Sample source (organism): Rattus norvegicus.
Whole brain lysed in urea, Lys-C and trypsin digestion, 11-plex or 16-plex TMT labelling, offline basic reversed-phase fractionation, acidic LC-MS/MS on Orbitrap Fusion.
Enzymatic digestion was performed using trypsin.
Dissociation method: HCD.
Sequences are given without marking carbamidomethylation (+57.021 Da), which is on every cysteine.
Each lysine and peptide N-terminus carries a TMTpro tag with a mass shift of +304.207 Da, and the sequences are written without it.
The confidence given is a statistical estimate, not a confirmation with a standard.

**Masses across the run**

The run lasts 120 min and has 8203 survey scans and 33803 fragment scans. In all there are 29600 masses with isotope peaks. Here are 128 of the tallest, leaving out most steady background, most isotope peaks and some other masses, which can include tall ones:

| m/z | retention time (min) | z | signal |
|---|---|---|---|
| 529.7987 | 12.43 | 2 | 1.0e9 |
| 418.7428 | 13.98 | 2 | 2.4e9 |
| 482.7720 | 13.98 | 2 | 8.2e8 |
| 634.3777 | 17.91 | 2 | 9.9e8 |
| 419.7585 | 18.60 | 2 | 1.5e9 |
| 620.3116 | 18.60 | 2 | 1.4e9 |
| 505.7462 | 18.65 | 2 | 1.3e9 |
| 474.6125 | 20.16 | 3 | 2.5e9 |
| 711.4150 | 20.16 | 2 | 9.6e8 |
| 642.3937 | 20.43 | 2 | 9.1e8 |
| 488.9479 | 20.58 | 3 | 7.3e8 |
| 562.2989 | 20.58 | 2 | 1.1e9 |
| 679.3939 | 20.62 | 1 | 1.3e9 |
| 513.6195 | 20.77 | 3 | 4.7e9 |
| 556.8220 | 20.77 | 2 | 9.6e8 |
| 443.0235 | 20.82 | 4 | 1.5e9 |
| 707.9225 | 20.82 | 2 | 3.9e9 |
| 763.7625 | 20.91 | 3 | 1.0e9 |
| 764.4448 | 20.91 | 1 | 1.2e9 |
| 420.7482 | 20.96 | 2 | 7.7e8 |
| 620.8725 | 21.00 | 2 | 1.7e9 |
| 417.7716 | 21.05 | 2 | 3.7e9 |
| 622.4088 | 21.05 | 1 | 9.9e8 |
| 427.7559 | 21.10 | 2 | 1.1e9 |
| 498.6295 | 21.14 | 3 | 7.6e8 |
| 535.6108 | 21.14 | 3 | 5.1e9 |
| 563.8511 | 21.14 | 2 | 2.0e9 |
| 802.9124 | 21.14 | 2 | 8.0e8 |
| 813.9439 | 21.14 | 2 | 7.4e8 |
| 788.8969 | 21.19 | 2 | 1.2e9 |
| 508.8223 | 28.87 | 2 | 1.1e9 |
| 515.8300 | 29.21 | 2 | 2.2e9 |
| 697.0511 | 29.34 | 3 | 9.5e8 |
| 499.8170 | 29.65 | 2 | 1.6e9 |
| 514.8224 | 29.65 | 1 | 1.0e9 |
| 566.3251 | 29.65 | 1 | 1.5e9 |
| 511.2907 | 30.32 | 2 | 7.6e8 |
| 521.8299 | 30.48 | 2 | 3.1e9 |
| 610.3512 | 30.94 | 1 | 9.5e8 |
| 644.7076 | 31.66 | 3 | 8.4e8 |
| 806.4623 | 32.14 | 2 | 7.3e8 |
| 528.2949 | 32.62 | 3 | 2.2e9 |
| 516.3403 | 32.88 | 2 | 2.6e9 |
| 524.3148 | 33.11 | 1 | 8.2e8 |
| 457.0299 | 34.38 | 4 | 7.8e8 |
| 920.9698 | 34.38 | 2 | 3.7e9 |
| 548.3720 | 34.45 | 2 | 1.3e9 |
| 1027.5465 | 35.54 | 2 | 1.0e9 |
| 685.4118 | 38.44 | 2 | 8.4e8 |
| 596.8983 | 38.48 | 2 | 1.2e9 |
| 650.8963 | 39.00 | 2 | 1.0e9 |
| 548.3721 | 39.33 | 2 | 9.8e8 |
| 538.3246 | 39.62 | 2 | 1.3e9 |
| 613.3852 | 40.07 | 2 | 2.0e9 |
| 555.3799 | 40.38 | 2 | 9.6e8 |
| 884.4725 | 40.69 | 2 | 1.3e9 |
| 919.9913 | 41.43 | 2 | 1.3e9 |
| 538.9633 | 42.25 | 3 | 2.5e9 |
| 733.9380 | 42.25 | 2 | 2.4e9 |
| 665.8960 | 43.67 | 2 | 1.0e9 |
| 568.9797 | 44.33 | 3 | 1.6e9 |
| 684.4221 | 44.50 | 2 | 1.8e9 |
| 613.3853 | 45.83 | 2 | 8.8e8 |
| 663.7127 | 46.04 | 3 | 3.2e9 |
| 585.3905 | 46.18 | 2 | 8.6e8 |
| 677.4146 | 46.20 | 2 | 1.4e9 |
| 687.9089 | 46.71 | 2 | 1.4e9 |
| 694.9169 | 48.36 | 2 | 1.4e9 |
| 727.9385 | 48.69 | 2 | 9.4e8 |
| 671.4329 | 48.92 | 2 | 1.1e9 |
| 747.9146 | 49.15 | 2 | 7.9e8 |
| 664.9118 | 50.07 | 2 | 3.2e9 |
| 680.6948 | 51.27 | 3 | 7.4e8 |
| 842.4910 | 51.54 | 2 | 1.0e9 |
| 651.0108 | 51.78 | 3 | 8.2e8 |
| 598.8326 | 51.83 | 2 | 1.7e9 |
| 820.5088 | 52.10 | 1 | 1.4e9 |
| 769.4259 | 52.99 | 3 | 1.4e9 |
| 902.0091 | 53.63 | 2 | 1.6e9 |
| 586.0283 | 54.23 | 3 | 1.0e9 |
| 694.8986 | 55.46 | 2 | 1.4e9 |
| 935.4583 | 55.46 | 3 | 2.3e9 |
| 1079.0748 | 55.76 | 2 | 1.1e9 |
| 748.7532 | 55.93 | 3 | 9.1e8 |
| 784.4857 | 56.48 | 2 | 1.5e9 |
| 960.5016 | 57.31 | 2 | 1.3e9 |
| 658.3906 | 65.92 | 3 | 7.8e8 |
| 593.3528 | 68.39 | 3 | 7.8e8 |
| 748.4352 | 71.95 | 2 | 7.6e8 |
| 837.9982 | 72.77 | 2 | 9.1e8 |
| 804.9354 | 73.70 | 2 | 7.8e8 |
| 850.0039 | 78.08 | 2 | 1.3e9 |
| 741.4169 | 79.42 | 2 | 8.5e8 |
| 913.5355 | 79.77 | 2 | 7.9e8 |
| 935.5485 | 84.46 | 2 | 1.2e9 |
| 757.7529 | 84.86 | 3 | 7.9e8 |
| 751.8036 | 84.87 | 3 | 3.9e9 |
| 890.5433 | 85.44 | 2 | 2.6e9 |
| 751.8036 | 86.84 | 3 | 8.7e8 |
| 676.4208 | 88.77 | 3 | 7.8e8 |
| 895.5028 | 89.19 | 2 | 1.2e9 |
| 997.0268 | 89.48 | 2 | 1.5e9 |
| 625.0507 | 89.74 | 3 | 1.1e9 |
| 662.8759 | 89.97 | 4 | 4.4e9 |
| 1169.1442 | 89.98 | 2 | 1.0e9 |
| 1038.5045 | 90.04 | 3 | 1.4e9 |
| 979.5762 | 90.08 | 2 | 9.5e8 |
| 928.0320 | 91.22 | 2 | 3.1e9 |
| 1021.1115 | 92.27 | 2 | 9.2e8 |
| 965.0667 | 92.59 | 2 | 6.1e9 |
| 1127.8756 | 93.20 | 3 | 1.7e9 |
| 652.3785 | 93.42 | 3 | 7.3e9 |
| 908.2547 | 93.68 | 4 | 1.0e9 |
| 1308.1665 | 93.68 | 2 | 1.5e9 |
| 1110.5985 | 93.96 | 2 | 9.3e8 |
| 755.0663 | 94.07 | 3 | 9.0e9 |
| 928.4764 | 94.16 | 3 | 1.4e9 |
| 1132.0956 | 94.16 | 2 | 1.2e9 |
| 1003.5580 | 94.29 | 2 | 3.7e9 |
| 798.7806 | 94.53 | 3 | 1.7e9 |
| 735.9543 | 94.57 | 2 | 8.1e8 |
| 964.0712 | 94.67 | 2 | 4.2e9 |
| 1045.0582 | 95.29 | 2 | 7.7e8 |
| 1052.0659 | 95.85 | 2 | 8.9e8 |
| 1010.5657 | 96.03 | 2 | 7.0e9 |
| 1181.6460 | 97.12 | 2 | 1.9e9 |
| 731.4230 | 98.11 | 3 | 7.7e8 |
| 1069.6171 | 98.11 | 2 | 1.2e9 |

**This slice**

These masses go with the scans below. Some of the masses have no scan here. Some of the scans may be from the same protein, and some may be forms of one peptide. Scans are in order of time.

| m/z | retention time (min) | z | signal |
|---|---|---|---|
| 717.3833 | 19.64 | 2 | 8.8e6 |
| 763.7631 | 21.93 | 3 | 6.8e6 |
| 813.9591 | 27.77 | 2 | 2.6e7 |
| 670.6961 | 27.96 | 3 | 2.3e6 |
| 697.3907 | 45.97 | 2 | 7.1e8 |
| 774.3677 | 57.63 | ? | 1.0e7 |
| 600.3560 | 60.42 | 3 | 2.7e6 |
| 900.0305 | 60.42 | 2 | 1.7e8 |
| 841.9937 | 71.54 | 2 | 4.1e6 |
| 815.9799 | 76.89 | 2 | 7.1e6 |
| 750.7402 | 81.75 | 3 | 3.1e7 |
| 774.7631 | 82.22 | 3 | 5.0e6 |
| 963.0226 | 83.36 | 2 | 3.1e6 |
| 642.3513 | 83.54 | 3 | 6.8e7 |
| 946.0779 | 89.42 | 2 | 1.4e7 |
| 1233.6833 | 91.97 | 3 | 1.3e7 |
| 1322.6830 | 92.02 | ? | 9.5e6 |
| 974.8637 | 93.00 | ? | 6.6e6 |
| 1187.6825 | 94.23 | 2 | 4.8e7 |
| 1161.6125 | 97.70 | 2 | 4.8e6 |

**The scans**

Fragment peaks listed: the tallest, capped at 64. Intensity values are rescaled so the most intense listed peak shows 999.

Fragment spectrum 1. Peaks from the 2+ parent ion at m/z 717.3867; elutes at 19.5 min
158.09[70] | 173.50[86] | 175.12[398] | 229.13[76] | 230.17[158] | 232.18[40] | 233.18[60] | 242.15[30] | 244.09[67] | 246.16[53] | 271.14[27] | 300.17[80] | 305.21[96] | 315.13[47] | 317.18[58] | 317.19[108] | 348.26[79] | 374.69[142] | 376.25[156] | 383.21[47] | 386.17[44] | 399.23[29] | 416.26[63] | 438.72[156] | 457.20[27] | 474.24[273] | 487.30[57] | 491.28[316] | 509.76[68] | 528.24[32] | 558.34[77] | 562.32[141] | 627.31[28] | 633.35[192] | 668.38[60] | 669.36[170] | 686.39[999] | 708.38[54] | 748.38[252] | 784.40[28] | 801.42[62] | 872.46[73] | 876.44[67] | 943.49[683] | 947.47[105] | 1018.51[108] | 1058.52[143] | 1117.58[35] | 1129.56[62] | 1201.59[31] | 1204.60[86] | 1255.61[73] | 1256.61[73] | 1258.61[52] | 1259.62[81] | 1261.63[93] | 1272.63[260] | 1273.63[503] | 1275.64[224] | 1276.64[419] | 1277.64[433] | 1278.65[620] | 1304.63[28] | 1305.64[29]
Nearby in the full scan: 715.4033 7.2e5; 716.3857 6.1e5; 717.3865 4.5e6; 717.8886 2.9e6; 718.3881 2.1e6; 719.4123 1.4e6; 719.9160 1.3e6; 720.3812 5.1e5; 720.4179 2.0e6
Annotated peaks:
y1 175.12
y2 246.16
y3 317.19
y4 416.26
y5 487.30
y6 558.34
y7 686.39
y8 801.42
y9 872.46
y10 943.49
y11 1058.52
b1 376.25
b2 491.28
b3 562.32
b4 633.35
b5 748.38
b6 876.44
b7 947.47
b8 1018.51
b9 1117.58
y1-NH3 158.09
y2-NH3 229.13
y3-NH3 300.17
y4-NH3 399.23
y7-NH3 669.36
y8-NH3 784.40
a1 348.26
p-H2O(2+) 708.38
internal AAV 242.15
internal DQ 244.09
internal QAA 271.14
internal ADQ 315.13
internal AADQ 386.17
whole tag 305.21
Assignment: ADAADQAAVAAR - 99%

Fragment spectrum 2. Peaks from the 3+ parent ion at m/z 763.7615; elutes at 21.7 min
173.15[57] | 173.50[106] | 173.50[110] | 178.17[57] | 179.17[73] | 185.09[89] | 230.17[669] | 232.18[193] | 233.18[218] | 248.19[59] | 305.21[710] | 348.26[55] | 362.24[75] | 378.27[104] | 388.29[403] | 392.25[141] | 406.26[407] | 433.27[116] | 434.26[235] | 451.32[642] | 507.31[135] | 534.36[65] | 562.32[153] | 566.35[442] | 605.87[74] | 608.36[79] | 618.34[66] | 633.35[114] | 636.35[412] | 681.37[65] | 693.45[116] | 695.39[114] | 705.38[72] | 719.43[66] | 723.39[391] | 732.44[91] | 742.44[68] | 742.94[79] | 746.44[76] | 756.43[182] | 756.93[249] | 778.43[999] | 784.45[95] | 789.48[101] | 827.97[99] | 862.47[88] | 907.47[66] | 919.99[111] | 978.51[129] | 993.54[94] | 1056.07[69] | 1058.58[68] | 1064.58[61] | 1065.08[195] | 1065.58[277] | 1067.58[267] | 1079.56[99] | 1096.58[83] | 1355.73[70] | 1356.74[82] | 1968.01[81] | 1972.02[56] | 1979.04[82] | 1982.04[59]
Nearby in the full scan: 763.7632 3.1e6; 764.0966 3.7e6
Annotated peaks:
y1 451.32
y2 566.35
y3 681.37
y4 778.43
y5(2+) 605.87
b1 406.26
b2 507.31
b3 636.35
b4 723.39
b6 907.47
b7 978.51
b8 1079.56
b9(2+) 756.43
b11(2+) 862.47
b12(2+) 919.99
b3-H2O 618.34
b4-H2O 705.38
a1 378.27
a3 608.36
a4 695.39
internal SP 185.09
internal TK 534.36
internal TKPD 746.44
internal PSATK 789.48
whole tag 305.21
b9(2+)+i 756.93
Assignment: TTESPSATKPDDK - 99%

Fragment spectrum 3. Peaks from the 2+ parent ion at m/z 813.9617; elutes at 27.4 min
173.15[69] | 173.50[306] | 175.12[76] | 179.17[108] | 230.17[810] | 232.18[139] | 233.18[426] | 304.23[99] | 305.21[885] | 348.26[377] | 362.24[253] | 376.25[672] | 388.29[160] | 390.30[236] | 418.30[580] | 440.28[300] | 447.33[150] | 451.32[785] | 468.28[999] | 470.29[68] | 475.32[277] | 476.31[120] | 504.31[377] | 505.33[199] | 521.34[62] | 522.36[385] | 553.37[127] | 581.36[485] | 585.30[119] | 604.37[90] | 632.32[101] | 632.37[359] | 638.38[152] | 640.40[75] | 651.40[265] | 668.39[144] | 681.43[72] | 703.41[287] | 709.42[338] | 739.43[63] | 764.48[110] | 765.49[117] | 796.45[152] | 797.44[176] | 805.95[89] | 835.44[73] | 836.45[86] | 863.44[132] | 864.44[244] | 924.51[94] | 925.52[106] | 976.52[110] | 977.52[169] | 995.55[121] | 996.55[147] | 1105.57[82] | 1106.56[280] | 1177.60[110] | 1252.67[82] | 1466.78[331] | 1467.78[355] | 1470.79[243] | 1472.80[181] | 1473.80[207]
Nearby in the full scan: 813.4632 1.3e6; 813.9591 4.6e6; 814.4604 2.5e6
Annotated peaks:
y1 451.32
y2 522.36
y3 651.40
y4 764.48
y5 924.51
y6 995.55
b1 376.25
b2 504.31
b3 632.37
b4 703.41
b5 863.44
b6 976.52
b7 1105.57
y2-NH3 505.33
a1 348.26
a2 476.31
a3 604.37
a5 835.44
whole tag 305.21
y5+i 925.52
y6+i 996.55
Assignment: AQQACIEAK - 99%

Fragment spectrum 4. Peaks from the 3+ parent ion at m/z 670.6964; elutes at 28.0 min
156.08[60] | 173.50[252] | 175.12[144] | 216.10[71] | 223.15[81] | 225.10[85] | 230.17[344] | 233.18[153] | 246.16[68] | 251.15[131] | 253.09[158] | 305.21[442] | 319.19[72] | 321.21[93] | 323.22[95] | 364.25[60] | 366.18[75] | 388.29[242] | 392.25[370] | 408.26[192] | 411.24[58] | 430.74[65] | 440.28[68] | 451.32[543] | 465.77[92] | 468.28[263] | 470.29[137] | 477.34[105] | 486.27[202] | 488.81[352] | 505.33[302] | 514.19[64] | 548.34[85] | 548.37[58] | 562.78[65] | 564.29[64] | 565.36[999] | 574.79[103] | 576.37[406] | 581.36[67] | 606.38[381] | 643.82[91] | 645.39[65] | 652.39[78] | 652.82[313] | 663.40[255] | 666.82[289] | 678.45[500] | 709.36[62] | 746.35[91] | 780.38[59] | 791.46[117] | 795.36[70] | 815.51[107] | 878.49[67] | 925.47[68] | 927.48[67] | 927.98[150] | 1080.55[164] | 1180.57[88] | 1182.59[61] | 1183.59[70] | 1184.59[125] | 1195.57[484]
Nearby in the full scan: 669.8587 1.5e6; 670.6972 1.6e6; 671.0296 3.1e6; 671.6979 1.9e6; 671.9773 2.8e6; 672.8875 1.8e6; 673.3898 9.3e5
Annotated peaks:
y1 451.32
y2 565.36
y3 678.45
y4 815.51
y4(2+) 408.26
y5(2+) 465.77
b1 392.25
b2 505.33
b3 576.37
b4 663.40
b5 791.46
b6 878.49
b8 1080.55
b9 1195.57
b10(2+) 666.82
b12(2+) 780.38
y2-NH3 548.34
b4-H2O 645.39
a1 364.25
a2 477.34
a3 548.37
internal SQ 216.10
internal HL-CO 223.15
internal DH-CO 225.10
internal HL 251.15
internal DH 253.09
internal DHL 366.18
whole tag 305.21
Assignment: SLASQSSDDHLNK - 99%

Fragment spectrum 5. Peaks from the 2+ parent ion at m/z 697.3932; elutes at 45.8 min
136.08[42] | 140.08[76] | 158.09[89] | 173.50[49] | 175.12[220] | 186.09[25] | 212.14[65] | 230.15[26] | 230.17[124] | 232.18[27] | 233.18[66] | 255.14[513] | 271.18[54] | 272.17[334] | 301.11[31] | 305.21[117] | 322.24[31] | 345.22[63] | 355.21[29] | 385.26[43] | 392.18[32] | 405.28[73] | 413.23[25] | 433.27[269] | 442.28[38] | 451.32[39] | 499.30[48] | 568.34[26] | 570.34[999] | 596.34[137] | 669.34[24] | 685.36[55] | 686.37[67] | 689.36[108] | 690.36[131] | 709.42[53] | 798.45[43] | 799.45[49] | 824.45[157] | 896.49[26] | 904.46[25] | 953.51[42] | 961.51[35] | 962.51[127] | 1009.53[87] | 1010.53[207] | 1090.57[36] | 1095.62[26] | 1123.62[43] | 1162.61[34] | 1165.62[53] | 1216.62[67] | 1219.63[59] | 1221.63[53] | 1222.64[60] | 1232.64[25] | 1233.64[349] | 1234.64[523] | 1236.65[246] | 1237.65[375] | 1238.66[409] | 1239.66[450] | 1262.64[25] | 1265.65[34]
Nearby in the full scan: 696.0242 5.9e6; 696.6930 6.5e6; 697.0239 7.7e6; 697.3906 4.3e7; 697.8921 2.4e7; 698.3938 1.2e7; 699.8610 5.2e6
Annotated peaks:
y1 175.12
y5 570.34
y6 685.36
y7 798.45
b1 442.28
b2 499.30
b3 596.34
b4 709.42
b5 824.45
y1-NH3 158.09
whole tag 305.21
Assignment: HGPLDPVAQR - 90%

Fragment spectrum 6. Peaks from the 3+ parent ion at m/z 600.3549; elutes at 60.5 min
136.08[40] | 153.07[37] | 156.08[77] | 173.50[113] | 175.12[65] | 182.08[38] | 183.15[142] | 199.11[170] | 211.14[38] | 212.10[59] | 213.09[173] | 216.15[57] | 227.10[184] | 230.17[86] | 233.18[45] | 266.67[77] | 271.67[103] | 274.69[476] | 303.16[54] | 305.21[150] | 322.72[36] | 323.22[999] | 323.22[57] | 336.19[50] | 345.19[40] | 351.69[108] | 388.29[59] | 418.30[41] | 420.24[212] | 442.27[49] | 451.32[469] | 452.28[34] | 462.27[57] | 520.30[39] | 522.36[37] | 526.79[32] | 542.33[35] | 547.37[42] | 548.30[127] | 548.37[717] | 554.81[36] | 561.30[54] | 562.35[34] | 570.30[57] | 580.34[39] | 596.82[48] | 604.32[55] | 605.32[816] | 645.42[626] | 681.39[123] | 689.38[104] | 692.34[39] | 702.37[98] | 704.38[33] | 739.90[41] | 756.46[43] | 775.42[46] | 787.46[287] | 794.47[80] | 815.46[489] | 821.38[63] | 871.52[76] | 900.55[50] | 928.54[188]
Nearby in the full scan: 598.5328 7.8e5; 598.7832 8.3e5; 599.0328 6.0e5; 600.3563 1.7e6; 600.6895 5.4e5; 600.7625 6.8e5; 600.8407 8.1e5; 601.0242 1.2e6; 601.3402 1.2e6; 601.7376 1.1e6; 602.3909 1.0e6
Annotated peaks:
y1 451.32
y2 548.37
y2(2+) 274.69
y3 645.42
y3(2+) 323.22
y5 871.52
b1 420.24
b2 548.30
b3 605.32
b4 702.37
b5 815.46
b6 928.54
y4-H2O 756.46
a2 520.30
a5 787.46
a6 900.55
internal PI-CO 183.15
internal PE-CO 199.11
internal PI 211.14
internal PE 227.10
whole tag 305.21
Assignment: DQGPILPEPPK - 99%

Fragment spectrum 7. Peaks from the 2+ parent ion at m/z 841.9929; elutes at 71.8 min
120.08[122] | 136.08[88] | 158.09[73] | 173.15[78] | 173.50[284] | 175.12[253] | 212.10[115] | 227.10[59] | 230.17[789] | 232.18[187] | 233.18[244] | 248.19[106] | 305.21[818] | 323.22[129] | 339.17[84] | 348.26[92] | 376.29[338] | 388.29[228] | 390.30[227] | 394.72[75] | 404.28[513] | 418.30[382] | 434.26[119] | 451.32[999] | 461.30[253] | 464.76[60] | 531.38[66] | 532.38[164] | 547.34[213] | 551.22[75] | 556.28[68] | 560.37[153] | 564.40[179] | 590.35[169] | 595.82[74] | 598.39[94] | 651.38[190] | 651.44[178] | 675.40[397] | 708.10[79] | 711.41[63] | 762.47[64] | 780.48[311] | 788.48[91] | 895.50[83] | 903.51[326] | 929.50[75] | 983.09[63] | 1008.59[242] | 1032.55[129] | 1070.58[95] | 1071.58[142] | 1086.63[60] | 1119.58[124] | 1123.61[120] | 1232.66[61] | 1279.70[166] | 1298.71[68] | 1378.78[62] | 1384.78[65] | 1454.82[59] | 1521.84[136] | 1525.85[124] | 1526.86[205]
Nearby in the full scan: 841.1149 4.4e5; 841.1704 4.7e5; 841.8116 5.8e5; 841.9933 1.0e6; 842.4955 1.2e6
Annotated peaks:
y1 451.32
y2 564.40
y3 651.44
y4 780.48
y5 895.50
y6 1008.59
y7 1123.61
y9 1279.70
b1 404.28
b2 461.30
b3 560.37
b4 675.40
b5 788.48
b6 903.51
b7 1032.55
b8 1119.58
b9 1232.66
y4-H2O 762.47
a1 376.29
a3 532.38
whole tag 305.21
Assignment: VGVDLDESLK - 99%

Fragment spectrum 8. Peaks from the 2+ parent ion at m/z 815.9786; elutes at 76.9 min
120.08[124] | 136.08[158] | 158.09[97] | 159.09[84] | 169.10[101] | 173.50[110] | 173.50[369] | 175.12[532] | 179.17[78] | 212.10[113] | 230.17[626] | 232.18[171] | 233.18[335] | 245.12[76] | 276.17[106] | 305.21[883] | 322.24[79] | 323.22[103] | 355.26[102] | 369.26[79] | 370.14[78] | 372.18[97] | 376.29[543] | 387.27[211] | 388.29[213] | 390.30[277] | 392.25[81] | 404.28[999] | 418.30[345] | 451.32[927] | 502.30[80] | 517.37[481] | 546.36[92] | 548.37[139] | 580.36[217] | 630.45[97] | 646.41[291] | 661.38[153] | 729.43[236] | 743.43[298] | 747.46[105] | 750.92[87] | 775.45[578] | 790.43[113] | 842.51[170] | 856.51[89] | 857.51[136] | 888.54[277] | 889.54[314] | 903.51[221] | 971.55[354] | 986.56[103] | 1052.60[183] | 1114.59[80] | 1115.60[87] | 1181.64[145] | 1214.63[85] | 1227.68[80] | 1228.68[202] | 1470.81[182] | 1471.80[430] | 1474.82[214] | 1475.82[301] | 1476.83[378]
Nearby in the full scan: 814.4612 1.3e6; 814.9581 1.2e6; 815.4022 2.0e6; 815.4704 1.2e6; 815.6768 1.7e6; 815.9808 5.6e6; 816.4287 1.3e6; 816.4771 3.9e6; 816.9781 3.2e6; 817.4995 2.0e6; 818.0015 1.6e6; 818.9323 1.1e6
Annotated peaks:
y1 451.32
y2 580.36
y3 743.43
y4 856.51
y6 1114.59
y7 1227.68
b1 404.28
b2 517.37
b3 646.41
b4 775.45
b5 888.54
a1 376.29
a4 747.46
internal IEE 372.18
immonium Y 136.08
whole tag 305.21
b5+i 889.54
y6+i 1115.60
Assignment: VIEEIYEK - 99%

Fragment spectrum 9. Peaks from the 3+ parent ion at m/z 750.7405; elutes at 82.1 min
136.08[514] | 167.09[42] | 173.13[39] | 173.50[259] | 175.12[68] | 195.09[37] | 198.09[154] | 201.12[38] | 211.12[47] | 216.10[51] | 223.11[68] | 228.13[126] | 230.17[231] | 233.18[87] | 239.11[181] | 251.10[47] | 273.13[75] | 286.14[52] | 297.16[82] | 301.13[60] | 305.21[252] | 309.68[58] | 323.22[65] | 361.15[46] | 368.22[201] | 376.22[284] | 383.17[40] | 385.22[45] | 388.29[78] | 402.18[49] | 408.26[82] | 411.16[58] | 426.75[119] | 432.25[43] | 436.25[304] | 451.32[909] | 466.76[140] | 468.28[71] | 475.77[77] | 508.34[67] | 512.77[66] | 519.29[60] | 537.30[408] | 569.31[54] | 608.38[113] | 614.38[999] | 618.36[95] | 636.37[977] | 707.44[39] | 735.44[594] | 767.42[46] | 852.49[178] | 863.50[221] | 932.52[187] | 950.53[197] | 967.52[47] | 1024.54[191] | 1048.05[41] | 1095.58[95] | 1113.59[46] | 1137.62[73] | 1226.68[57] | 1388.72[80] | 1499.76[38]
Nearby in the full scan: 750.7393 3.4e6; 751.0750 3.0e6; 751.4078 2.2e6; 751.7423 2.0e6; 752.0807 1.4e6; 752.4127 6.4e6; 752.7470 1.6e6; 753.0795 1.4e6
Annotated peaks:
y1 451.32
y2 614.38
y3(2+) 376.22
y4 852.49
y4(2+) 426.75
y5 967.52
y6 1024.54
y6(2+) 512.77
y7 1137.62
y7(2+) 569.31
b1 436.25
b2 537.30
b3 636.37
b4 735.44
b5 863.50
b6 950.53
b7 1113.59
b8 1226.68
b11 1499.76
b2-H2O 519.29
b3-H2O 618.36
b6-H2O 932.52
b7-H2O 1095.58
a1 408.26
a3 608.38
a4 707.44
internal TV-CO 173.13
internal QS-H2O 198.09
internal TV 201.12
internal TH-CO 211.12
internal QS 216.10
internal SY-CO 223.11
internal VQ 228.13
internal TH 239.11
internal SY 251.10
internal HY-CO 273.13
internal LGD 286.14
internal HY 301.13
internal THY 402.18
internal GDTH 411.16
immonium Y 136.08
whole tag 305.21
Assignment: MTVVQSYLGDTHYK - 99%

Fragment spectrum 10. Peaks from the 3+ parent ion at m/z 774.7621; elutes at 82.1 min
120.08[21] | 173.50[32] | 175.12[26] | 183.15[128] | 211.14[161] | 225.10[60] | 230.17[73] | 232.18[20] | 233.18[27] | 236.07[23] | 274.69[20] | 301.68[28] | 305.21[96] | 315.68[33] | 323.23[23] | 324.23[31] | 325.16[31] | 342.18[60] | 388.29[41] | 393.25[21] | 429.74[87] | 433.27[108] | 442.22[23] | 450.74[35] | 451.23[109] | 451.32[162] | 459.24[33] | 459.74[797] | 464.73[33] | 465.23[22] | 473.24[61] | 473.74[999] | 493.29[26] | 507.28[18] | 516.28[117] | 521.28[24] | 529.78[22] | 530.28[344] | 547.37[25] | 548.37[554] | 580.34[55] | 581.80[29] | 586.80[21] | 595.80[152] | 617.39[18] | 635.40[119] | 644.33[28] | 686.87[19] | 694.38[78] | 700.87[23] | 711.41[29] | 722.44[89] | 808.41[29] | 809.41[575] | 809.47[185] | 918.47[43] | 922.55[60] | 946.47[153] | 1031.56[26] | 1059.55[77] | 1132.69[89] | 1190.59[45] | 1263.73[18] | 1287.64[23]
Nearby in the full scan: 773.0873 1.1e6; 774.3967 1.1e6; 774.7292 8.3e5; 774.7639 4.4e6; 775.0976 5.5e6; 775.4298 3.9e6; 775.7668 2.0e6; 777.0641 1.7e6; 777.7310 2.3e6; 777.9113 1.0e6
Annotated peaks:
y1 451.32
y2 548.37
y2(2+) 274.69
y3 635.40
y4 722.44
y5 809.47
y6 922.55
y8 1132.69
y9 1263.73
b1 433.27
b2 580.34
b3 694.38
b4 809.41
b5 946.47
b5(2+) 473.74
b6 1059.55
b6(2+) 530.28
b7 1190.59
b7(2+) 595.80
b8 1287.64
b8(2+) 644.33
b9(2+) 700.87
y3-H2O 617.39
b5-H2O(2+) 464.73
b5-NH3(2+) 465.23
b6-H2O(2+) 521.28
b7-H2O(2+) 586.80
a5 918.47
a6 1031.56
internal PL-CO 183.15
internal PL 211.14
internal PLI 324.23
internal LMP 342.18
immonium F 120.08
whole tag 305.21
Assignment: QFNDHLMPLISSSPK - 99%

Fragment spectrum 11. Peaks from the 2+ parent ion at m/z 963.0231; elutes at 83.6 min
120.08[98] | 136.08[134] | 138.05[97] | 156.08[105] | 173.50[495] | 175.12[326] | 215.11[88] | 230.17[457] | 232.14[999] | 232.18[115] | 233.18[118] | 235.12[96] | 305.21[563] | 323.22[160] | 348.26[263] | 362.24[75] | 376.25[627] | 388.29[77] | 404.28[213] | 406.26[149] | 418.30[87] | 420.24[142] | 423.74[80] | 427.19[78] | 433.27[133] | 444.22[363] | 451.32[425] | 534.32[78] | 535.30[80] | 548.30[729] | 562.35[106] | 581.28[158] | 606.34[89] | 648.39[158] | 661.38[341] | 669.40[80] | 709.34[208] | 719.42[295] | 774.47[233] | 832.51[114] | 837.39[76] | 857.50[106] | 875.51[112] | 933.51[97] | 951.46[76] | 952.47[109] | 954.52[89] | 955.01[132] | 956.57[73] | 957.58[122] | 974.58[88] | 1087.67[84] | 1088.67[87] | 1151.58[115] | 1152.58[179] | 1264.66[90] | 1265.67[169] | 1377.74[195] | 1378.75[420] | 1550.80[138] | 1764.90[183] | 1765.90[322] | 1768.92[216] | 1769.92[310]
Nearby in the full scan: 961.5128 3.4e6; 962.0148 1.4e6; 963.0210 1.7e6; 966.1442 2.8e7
Annotated peaks:
y1 175.12
y2 232.14
y4 444.22
y5 581.28
y6 709.34
y8 951.46
y10 1151.58
y11 1264.66
y12 1377.74
b1 376.25
b2 433.27
b3 548.30
b4 661.38
b5 774.47
b6 875.51
b7 974.58
b8 1087.67
y2-NH3 215.11
y4-NH3 427.19
b6-H2O 857.50
b7-H2O 956.57
a1 348.26
internal HP 235.12
whole tag 305.21
b8+i 1088.67
Assignment: AGDIITVLEQHPDGR - 99%

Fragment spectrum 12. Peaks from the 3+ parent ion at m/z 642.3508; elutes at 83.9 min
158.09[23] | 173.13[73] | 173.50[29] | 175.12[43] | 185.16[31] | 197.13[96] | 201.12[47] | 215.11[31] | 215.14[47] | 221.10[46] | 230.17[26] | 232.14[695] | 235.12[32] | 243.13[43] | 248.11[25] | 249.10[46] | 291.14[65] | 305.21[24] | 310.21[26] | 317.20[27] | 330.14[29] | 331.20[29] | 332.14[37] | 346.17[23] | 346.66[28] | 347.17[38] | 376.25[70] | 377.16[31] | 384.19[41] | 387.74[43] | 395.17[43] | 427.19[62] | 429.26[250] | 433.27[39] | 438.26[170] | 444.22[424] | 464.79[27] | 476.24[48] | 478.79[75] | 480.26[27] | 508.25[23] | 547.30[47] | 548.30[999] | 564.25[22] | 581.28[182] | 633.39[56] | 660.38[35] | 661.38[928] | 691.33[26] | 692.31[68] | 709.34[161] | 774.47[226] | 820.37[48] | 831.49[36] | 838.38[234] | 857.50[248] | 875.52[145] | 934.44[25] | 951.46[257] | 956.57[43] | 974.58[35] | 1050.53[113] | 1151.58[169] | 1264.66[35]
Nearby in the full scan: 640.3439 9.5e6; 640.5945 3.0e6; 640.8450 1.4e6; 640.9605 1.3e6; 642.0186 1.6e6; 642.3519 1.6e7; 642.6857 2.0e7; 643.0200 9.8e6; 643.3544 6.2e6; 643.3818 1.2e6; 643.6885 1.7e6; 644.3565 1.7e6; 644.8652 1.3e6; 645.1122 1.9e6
Same neutral mass as scan 11, at another charge and at about the same time. The peaks in common include scan 11's y1, y2, y4, y5, y6, y8, y10 and y11.
Annotated peaks:
y1 175.12
y2 232.14
y3 347.17
y4 444.22
y5 581.28
y5(2+) 291.14
y6 709.34
y7 838.38
y8 951.46
y8(2+) 476.24
y9 1050.53
y10 1151.58
y11 1264.66
b1 376.25
b2 433.27
b3 548.30
b4 661.38
b5 774.47
b6 875.52
b7 974.58
y1-NH3 158.09
y2-NH3 215.11
y3-NH3 330.14
y4-NH3 427.19
y5-NH3 564.25
y6-H2O 691.33
y6-NH3 692.31
y6-H2O(2+) 346.17
y6-NH3(2+) 346.66
y7-H2O 820.37
y8-NH3 934.44
b6-H2O 857.50
b7-H2O 956.57
a4 633.39
internal TV-CO 173.13
internal IT-H2O 197.13
internal TV 201.12
internal IT 215.14
internal HP 235.12
internal LE 243.13
internal EQH-H2O 377.16
internal EQH 395.17
internal LEQH 508.25
whole tag 305.21
Assignment: AGDIITVLEQHPDGR - 99%

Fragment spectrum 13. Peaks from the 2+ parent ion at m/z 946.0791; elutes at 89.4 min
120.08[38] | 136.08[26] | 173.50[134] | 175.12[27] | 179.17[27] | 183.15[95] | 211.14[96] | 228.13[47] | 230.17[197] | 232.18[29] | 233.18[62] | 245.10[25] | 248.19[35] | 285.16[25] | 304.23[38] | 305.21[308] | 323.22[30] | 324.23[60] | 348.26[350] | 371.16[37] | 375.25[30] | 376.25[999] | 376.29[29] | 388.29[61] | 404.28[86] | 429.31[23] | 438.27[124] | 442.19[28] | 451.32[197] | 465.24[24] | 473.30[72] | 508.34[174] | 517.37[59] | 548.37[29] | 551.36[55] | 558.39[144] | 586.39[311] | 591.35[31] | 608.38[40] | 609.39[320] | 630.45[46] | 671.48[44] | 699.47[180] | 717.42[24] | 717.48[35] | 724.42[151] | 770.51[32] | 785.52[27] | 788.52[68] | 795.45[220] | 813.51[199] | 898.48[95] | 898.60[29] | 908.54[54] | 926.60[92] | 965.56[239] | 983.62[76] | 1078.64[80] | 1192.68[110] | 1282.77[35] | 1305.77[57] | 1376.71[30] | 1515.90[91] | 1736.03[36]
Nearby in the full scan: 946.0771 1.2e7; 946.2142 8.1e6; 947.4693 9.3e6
Annotated peaks:
y1 451.32
y2 508.34
y3 609.39
y4 724.42
y5 795.45
y6 908.54
y7 965.56
y8 1078.64
y9 1192.68
y10 1305.77
y12 1515.90
b1 376.25
b2 473.30
b3 586.39
b4 699.47
b5 813.51
b6 926.60
b7 983.62
b10 1282.77
a1 348.26
a3 558.39
a4 671.48
a5 785.52
a6 898.60
internal PI-CO 183.15
internal PI 211.14
internal IN 228.13
internal NIG 285.16
internal PII 324.23
internal PIIN 438.27
internal PIINI 551.36
internal PIINIG 608.38
whole tag 305.21
Assignment: APIINIGIADTGK - 99%

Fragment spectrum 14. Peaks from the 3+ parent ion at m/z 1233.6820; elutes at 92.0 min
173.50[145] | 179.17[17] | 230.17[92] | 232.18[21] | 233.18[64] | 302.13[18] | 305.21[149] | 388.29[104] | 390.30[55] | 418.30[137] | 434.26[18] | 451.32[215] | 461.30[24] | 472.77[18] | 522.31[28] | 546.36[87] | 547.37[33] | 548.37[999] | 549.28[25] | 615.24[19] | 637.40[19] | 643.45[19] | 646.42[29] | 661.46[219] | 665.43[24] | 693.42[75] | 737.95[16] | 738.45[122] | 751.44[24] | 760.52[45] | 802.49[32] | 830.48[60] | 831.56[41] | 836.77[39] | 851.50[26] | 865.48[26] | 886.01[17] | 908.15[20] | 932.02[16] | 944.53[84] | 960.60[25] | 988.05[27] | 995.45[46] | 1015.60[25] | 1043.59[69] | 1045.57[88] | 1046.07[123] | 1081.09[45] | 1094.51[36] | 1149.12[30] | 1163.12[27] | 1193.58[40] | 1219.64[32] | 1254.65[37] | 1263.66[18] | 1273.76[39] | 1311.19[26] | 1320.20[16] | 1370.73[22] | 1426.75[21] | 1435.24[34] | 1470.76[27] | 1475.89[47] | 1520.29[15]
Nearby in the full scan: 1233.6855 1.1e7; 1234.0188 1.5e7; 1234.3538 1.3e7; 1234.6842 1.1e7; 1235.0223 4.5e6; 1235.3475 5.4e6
Annotated peaks:
y1 451.32
y2 548.37
y3 661.46
y4 760.52
y5 831.56
y6 960.60
b1 418.30
b2 546.36
b3 693.42
b4 830.48
b5 944.53
b5(2+) 472.77
b6 1043.59
b6(2+) 522.31
b7 1475.89
b7(2+) 738.45
b9(2+) 851.50
b11(2+) 988.05
b12(2+) 1045.57
b13(2+) 1081.09
b15(2+) 1219.64
y3-H2O 643.45
y18-NH3(2+) 1320.20
b16-NH3(2+) 1254.65
b17-NH3(2+) 1311.19
a1 390.30
a3 665.43
a4 802.49
a6 1015.60
internal TEA 302.13
internal PECLD 615.24
internal NVK 646.42
whole tag 305.21
b12(2+)+i 1046.07
Assignment: IQFHNVKPECLDAYNSLTEAVLPK - 99%

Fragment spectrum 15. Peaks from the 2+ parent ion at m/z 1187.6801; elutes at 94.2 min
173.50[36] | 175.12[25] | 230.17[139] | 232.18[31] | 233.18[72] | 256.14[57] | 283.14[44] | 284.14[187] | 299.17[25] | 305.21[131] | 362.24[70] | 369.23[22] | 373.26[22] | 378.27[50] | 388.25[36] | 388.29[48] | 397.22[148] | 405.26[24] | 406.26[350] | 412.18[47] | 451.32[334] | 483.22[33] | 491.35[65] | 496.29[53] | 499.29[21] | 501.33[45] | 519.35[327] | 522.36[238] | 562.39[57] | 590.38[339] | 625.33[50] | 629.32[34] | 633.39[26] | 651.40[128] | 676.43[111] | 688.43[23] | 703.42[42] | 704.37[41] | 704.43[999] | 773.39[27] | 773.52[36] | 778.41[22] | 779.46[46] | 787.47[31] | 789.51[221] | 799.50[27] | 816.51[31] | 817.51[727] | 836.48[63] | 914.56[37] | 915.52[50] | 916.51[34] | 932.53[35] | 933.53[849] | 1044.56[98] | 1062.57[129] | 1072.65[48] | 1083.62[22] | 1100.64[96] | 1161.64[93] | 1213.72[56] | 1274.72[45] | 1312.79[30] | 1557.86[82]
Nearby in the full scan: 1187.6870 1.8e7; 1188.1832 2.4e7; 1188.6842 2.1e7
Annotated peaks:
y1 451.32
y2 522.36
y3 651.40
y4 779.46
y5 836.48
y6 933.53
y7 1062.57
y8 1161.64
y9 1274.72
y11 1557.86
b1 406.26
b2 519.35
b3 590.38
b4 704.43
b5 817.51
b6 914.56
b7 1100.64
b8 1213.72
b9 1312.79
y3-H2O 633.39
y6-H2O 915.52
y6-NH3 916.51
y7-H2O 1044.56
b2-H2O 501.33
b5-H2O 799.50
b7-NH3 1083.62
a1 378.27
a2 491.35
a3 562.39
a4 676.43
a5 789.51
a7 1072.65
internal PW-CO 256.14
internal PGQ 283.14
internal PW 284.14
internal LAN 299.17
internal LPW 397.22
internal EPGQ 412.18
internal PGQEA 483.22
internal PWIV 496.29
internal PWIVE 625.33
whole tag 305.21
Assignment: TLANLPWIVEPGQEAK - 99%

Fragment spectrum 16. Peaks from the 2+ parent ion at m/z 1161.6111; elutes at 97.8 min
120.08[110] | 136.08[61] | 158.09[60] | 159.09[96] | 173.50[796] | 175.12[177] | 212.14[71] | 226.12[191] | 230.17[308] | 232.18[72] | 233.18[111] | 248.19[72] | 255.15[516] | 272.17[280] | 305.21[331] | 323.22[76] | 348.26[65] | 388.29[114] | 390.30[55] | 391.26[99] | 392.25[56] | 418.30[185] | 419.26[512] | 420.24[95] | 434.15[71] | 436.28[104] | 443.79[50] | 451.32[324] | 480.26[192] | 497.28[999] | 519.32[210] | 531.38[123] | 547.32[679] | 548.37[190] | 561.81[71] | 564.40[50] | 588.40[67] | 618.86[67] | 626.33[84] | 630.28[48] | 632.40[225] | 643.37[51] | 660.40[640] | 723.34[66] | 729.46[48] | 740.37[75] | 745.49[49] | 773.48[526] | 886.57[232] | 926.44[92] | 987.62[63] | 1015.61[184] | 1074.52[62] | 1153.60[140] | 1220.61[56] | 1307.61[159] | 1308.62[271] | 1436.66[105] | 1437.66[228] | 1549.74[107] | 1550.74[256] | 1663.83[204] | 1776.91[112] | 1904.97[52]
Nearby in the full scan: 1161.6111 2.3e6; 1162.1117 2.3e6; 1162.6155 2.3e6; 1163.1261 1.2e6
Annotated peaks:
y1 175.12
y2 272.17
y4 497.28
y5 626.33
y6 740.37
y7 926.44
y10 1307.61
y11 1436.66
y12 1549.74
b1 419.26
b2 547.32
b3 660.40
b4 773.48
b5 886.57
b6 1015.61
y1-NH3 158.09
y2-NH3 255.15
y4-NH3 480.26
y6-NH3 723.34
b3-NH3 643.37
b13-H2O 1904.97
a1 391.26
a2 519.32
a3 632.40
a4 745.49
a6 987.62
internal PQ 226.12
immonium F 120.08
immonium W 159.09
whole tag 305.21
Assignment: NQLLLEFSFWNEPQPR - 99%

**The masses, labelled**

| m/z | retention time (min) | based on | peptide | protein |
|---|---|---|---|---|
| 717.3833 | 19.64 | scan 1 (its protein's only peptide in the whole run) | ADAADQAAVAAR | Jph1 (rests on one peptide) |
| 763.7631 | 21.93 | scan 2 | TTESPSATKPDDK | Map6 |
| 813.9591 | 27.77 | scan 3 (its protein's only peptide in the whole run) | AQQACIEAK | Stub1 (rests on one peptide) |
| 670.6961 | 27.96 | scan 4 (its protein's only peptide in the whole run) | SLASQSSDDHLNK | Pom121 (rests on one peptide) |
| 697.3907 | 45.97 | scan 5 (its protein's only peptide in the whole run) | HGPLDPVAQR | RCG26687 (A6HLV0) (rests on one peptide) |
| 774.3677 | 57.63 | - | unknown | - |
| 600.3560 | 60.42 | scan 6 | DQGPILPEPPK | Map6 |
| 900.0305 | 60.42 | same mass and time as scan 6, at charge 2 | DQGPILPEPPK | Map6 |
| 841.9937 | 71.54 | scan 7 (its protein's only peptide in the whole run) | VGVDLDESLK | Slc9a9 (rests on one peptide) |
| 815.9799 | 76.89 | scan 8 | VIEEIYEK | Aqr |
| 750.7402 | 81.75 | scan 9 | MTVVQSYLGDTHYK | Atp2b3 |
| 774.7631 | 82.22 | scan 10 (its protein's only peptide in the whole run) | QFNDHLMPLISSSPK | Exoc5 (rests on one peptide) |
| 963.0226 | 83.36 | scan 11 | AGDIITVLEQHPDGR | Caskin1 |
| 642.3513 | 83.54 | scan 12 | AGDIITVLEQHPDGR | Caskin1 |
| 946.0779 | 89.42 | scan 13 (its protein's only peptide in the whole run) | APIINIGIADTGK | Tbl2 (rests on one peptide) |
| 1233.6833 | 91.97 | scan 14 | IQFHNVKPECLDAYNSLTEAVLPK | Nipsnap1 |
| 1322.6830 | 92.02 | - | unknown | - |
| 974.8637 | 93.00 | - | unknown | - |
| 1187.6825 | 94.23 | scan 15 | TLANLPWIVEPGQEAK | Anks1b |
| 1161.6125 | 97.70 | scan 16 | NQLLLEFSFWNEPQPR | Nipsnap1 |

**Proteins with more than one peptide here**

- Scans 2 and 6: 2 peptides of Microtubule-associated protein 6 (Map6, Q63560). These scans cover residues 587-599 and 864-874 of its 952 residues.
- Scans 14 and 16: 2 peptides of Nipsnap homolog 1 (Nipsnap1, A0A8I6ALY8). These scans cover residues 104-127 and 194-209 of its 314 residues.